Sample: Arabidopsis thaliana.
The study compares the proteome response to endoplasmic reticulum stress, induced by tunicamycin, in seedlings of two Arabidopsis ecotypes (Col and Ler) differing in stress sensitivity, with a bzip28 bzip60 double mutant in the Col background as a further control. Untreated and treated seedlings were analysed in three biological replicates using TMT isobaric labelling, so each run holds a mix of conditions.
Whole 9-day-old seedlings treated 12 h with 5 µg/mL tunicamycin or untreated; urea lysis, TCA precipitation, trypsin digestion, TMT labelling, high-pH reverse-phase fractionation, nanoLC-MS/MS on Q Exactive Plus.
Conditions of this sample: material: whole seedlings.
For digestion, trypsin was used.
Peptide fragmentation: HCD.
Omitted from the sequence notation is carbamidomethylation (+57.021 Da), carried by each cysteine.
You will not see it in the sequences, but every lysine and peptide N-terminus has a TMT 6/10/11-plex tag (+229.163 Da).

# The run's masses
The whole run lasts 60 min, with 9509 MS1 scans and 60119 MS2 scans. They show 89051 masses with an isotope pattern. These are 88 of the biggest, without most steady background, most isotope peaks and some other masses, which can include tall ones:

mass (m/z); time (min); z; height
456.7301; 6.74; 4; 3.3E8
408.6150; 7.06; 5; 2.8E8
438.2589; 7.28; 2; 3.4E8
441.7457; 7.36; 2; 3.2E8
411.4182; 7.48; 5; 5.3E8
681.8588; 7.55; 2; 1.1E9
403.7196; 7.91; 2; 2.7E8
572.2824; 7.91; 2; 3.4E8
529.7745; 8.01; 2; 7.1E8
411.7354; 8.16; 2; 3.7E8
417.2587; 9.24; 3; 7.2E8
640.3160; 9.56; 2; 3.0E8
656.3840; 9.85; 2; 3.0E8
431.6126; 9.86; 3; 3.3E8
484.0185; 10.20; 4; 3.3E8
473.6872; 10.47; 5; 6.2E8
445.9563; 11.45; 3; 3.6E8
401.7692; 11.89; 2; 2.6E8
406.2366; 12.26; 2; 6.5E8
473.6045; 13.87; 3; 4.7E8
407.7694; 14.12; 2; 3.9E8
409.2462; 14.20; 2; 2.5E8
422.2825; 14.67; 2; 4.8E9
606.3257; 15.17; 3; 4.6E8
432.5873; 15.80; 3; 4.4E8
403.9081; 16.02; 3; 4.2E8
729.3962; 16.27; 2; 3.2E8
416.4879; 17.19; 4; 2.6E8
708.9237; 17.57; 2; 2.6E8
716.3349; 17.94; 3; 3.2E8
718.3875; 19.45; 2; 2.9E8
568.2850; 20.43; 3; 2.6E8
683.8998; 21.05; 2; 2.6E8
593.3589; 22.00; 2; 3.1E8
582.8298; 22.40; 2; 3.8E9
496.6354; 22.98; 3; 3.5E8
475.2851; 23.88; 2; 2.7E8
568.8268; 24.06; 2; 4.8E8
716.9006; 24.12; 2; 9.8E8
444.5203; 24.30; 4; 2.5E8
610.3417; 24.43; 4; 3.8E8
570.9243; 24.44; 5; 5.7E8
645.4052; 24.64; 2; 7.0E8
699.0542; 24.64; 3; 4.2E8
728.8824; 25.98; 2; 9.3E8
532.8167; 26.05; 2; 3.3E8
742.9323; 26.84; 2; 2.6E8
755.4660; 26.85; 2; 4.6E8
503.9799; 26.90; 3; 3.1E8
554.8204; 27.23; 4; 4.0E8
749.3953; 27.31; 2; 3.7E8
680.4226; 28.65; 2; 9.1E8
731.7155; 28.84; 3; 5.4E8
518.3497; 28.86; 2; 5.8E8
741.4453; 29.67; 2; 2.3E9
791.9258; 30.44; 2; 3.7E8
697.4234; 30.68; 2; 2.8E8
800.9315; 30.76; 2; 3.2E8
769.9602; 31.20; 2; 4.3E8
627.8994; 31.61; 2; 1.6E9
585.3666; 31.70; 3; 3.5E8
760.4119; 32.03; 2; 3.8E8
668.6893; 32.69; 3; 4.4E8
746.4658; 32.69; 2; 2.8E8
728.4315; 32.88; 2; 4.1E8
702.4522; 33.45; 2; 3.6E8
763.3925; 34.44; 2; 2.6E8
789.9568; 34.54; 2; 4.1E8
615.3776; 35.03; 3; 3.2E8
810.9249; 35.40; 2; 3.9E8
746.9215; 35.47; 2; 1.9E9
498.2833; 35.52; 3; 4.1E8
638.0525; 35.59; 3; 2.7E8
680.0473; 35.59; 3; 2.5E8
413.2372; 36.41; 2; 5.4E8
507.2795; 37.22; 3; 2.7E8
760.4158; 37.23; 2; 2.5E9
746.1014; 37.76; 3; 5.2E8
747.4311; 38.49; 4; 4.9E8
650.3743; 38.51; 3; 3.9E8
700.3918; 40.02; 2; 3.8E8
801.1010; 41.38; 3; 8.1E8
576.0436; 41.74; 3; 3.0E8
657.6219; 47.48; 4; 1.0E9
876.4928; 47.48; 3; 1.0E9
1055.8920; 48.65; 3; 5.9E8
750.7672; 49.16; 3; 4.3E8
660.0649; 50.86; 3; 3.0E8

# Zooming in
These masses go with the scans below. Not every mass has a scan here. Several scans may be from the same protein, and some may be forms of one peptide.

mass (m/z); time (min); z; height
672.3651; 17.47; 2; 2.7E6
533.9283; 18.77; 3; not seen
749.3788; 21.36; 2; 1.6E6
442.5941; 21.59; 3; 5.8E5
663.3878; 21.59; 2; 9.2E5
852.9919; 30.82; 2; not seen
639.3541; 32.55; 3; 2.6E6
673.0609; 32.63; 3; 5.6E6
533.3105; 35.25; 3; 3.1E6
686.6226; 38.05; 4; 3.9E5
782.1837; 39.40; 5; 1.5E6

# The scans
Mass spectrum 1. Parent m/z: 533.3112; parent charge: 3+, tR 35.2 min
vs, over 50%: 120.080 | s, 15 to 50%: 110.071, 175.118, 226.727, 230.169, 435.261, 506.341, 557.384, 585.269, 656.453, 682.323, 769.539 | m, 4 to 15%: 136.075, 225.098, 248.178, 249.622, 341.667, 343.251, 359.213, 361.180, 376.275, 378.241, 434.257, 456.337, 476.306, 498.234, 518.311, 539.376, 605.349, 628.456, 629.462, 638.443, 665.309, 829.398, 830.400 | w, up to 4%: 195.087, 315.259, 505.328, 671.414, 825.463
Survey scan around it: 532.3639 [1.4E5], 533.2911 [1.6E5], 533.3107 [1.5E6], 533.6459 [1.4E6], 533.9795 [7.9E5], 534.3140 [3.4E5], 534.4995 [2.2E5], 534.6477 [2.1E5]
Ranking:
1. LITVLFPSHGER (prob. 99%)
Peak annotations:
- Imm-F, 120.08
- b3, 557.38
- y6, 682.32
- b4, 656.45
- intact tag, 230.17
- Imm-H, 110.07
- b5, 769.54
- y5, 585.27
- y1, 175.12
- b2, 456.34
- b4-H2O, 638.44
- b1, 343.25
- b3-H2O, 539.38
- y3, 361.18
- y6 2+, 341.67
- y4, 498.23
- y4 2+, 249.62
- y6-NH3, 665.31
- internal SH, 225.10
- a4, 628.46
- y7, 829.40
- a1, 315.26
- internal HG, 195.09

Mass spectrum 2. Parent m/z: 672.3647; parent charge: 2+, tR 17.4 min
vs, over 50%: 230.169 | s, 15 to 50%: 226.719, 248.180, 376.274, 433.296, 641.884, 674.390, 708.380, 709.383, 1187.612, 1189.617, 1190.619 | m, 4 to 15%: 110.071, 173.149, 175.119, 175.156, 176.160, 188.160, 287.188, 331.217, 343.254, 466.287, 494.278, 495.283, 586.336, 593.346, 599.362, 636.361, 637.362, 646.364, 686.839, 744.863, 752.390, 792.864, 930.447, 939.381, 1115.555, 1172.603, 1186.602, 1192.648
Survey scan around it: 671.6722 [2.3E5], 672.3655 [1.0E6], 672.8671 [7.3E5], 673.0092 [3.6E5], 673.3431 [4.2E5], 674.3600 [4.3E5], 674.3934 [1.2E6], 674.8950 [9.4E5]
Ranking:
1. TYVDMEK (prob. 80%)
2. anything else (prob. 20%)
Peak annotations:
- intact tag, 230.17
- y1, 376.27
- b4, 708.38
- y3, 636.36
- b1, 331.22
- b2, 494.28
- b3, 593.35
- a2, 466.29

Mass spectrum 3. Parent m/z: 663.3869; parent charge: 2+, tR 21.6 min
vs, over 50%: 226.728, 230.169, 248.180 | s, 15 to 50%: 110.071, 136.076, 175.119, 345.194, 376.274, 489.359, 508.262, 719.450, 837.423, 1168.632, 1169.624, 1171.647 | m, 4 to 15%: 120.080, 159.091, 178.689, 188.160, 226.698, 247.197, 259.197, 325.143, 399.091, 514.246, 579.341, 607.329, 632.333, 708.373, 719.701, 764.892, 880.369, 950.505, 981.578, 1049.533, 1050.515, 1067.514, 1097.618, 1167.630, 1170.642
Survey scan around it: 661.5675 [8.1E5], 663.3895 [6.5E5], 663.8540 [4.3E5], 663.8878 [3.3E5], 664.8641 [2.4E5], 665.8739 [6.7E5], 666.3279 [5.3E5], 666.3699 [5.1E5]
Ranking:
1. DYVTELK (prob. 99%)
Peak annotations:
- intact tag, 230.17
- y1, 376.27
- b1, 345.19
- y4, 719.45
- y2, 489.36
- b5, 837.42
- b2, 508.26
- Imm-Y, 136.08
- b3, 607.33
- b4, 708.37
- b6, 950.51
- a3, 579.34
- y6, 981.58

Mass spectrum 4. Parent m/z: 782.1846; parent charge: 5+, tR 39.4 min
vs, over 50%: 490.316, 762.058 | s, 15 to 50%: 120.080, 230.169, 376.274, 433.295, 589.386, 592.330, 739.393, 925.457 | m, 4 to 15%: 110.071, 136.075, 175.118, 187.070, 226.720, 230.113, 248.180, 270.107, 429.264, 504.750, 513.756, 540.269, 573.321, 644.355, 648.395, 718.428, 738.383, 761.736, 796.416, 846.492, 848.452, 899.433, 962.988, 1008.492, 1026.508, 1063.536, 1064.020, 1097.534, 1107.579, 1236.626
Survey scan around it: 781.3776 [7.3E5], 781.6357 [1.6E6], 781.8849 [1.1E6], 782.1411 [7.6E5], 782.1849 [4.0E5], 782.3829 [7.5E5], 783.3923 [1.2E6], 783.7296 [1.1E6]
Ranking: unassigned

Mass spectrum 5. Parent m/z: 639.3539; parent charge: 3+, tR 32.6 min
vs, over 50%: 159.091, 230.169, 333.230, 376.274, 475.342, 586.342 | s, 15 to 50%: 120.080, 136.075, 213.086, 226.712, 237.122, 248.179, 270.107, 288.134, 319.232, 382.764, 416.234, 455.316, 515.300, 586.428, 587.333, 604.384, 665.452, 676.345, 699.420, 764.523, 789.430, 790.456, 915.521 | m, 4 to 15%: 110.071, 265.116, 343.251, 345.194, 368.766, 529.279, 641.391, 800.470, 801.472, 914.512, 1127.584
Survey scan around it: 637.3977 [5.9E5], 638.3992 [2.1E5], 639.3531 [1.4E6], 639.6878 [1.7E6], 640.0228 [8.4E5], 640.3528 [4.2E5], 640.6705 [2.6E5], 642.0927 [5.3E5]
Ranking:
1. DAVALTGGPDWEVK (prob. 99%)
Peak annotations:
- y1, 376.27
- intact tag, 230.17
- y2, 475.34
- b4, 586.34
- Imm-W, 159.09
- b3, 515.30
- y3, 604.38
- b5, 699.42
- b2, 416.23
- y4, 790.46
- internal GPD, 270.11
- b1, 345.19
- b6, 800.47
- b8, 914.51

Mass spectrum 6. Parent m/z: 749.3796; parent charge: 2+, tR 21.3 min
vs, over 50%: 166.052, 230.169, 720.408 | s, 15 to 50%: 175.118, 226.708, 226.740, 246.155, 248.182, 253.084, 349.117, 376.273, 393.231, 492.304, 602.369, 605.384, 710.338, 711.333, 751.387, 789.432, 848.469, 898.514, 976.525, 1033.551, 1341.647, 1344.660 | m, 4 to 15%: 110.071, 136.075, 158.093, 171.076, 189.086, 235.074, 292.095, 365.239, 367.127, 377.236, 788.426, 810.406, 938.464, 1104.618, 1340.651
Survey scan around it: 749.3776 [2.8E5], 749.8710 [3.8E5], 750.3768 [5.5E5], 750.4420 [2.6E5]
Ranking:
1. FMSDVQVSEAR (prob. 90%)
Peak annotations:
- intact tag, 230.17
- y1, 175.12
- y2, 246.16
- b4, 710.34
- y7, 788.43
- b1, 377.24
- y1-NH3, 158.09

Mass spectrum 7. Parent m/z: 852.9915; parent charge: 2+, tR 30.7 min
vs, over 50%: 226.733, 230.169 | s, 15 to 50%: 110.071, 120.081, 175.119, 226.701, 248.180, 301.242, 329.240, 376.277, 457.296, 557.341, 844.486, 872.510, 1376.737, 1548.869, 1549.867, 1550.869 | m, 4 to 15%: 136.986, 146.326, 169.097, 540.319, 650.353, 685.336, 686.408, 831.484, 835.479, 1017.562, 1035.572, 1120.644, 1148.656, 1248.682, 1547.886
Ranking:
1. VQQTFTTIPATLR (prob. 99%)
Peak annotations:
- intact tag, 230.17
- y1, 175.12
- b1, 329.24
- a1, 301.24
- b2, 457.30
- y5, 557.34
- Imm-F, 120.08
- y8, 872.51
- y12, 1376.74
- precursor-NH3 2+, 844.49
- b4, 686.41
- b7-H2O, 1017.56
- y11, 1248.68
- b7, 1035.57
- y10, 1120.64
- b8, 1148.66
- y5-NH3, 540.32

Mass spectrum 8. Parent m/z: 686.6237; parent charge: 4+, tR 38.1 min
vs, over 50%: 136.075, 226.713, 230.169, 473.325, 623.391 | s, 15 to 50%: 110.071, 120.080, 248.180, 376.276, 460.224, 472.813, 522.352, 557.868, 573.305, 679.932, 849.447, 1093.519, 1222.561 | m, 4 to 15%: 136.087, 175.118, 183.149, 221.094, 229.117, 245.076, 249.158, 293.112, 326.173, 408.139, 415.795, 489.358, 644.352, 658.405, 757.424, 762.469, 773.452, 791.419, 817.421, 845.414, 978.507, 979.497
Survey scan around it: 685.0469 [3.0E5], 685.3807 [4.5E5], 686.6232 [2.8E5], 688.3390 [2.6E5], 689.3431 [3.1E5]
Ranking:
1. DDILYEDEYLMAVNKPK (prob. 99%)
Peak annotations:
- Imm-Y, 136.08
- intact tag, 230.17
- y7 2+, 623.39
- y2, 473.33
- y6 2+, 557.87
- b3, 573.31
- y1, 376.28
- b8, 1222.56
- y5 2+, 522.35
- y4 2+, 472.81
- b5, 849.45
- y8 2+, 679.93
- b2, 460.22
- b7, 1093.52
- internal ED, 245.08
- internal YED, 408.14
- b6, 978.51
- internal YE, 293.11
- y3 2+, 415.80
- internal DI, 229.12
- b6 isotope, 979.50

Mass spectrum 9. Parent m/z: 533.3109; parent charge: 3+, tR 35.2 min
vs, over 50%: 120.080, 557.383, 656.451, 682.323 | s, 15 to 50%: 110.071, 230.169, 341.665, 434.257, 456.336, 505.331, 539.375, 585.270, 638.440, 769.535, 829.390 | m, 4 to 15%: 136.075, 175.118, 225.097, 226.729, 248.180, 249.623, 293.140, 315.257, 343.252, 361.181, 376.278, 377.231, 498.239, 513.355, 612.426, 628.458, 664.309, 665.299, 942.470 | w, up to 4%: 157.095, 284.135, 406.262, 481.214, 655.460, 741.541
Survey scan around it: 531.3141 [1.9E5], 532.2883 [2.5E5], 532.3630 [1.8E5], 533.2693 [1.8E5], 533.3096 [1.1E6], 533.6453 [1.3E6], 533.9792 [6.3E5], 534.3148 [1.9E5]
Same precursor as scan 1 and at about the same time. Shared peaks include scan 1's y1, y3, y4, y4 2+, y5, y6, y6 2+ and y7.
Ranking:
1. LITVLFPSHGER (prob. 99%)
Peak annotations:
- Imm-F, 120.08
- y6, 682.32
- b4, 656.45
- b3, 557.38
- b5, 769.54
- y5, 585.27
- Imm-H, 110.07
- b2, 456.34
- b3-H2O, 539.38
- b4-H2O, 638.44
- intact tag, 230.17
- y6 2+, 341.67
- y7, 829.39
- b1, 343.25
- y1, 175.12
- y4 2+, 249.62
- y4, 498.24
- y3, 361.18
- a4, 628.46
- y6-NH3, 665.30
- y5 2+, 293.14
- internal SH, 225.10
- y6-H2O, 664.31
- a1, 315.26
- y8, 942.47
- y4-NH3, 481.21
- a5, 741.54
- y5-H2O 2+, 284.14

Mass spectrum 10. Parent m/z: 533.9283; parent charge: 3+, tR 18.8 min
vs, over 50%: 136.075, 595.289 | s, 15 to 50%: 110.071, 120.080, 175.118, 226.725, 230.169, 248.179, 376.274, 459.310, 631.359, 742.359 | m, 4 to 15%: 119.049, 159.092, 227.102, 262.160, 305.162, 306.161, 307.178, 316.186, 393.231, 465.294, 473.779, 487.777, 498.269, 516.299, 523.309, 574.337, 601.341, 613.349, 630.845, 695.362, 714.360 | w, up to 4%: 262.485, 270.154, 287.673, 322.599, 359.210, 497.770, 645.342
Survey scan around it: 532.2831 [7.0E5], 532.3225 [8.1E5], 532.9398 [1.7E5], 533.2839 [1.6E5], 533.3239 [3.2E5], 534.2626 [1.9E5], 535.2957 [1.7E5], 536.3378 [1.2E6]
Ranking:
1. YSDFYGDM[Oxidation]K (prob. 99%)
Peak annotations:
- Imm-Y, 136.08
- b3, 595.29
- intact tag, 230.17
- Imm-F, 120.08
- y1, 376.27
- b4, 742.36
- y2-CH4SO, 459.31
- y4-CH4SO, 631.36
- a4, 714.36
- y2, 523.31
- y4, 695.36
- y3-CH4SO, 574.34
- b1, 393.23
- y2 2+, 262.16

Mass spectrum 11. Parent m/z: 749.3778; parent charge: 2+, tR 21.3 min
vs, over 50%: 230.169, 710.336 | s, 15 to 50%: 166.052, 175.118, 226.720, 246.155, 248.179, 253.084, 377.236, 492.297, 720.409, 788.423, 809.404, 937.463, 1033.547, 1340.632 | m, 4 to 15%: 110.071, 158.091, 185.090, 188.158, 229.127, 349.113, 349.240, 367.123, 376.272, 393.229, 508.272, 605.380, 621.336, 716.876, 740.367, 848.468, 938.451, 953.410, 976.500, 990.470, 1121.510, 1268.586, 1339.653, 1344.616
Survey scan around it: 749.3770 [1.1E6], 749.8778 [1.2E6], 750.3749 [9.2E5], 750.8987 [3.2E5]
Same precursor as scan 6 and at about the same time. Recurring here: that scan's b1, b4, y1, y2 and y7.
Ranking:
1. FMSDVQVSEAR (prob. 99%)
Peak annotations:
- intact tag, 230.17
- b4, 710.34
- y1, 175.12
- y7, 788.42
- y2, 246.16
- b1, 377.24
- b6, 937.46
- b5, 809.40
- y10, 1121.51
- a1, 349.24
- b6 isotope, 938.45
- y1-NH3, 158.09
- y2-NH3, 229.13
- y9, 990.47
- b2, 508.27
- precursor-H2O 2+, 740.37

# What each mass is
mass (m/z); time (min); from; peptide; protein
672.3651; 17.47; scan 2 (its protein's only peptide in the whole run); TYVDMEK (uncertain); PTAC2, if the peptide is right (rests on one peptide)
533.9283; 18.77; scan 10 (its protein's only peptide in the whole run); YSDFYGDM[Oxidation]K; Uncharacterized protein (A0A654FYT1) (rests on one peptide)
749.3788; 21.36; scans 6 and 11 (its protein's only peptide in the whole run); FMSDVQVSEAR; TSO2 (rests on one peptide)
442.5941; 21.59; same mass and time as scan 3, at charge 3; DYVTELK; PER50 (or a close relative)
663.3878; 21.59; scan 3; DYVTELK; PER50 (or a close relative)
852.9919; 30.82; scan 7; VQQTFTTIPATLR; PER50
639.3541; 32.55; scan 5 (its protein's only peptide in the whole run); DAVALTGGPDWEVK; PER17 (rests on one peptide)
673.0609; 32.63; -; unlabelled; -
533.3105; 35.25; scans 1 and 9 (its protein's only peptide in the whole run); LITVLFPSHGER; CS26 (rests on one peptide)
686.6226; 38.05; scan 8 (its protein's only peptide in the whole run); DDILYEDEYLMAVNKPK; At1g56345 (rests on one peptide)
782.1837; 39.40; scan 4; unlabelled; -

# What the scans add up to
- Scans 3 and 7: 2 peptides of Peroxidase 50 (PER50, Q43731). These scans cover residues 51-63 and 227-233 of its 329 residues. 1 of the peptides could also come from a close relative.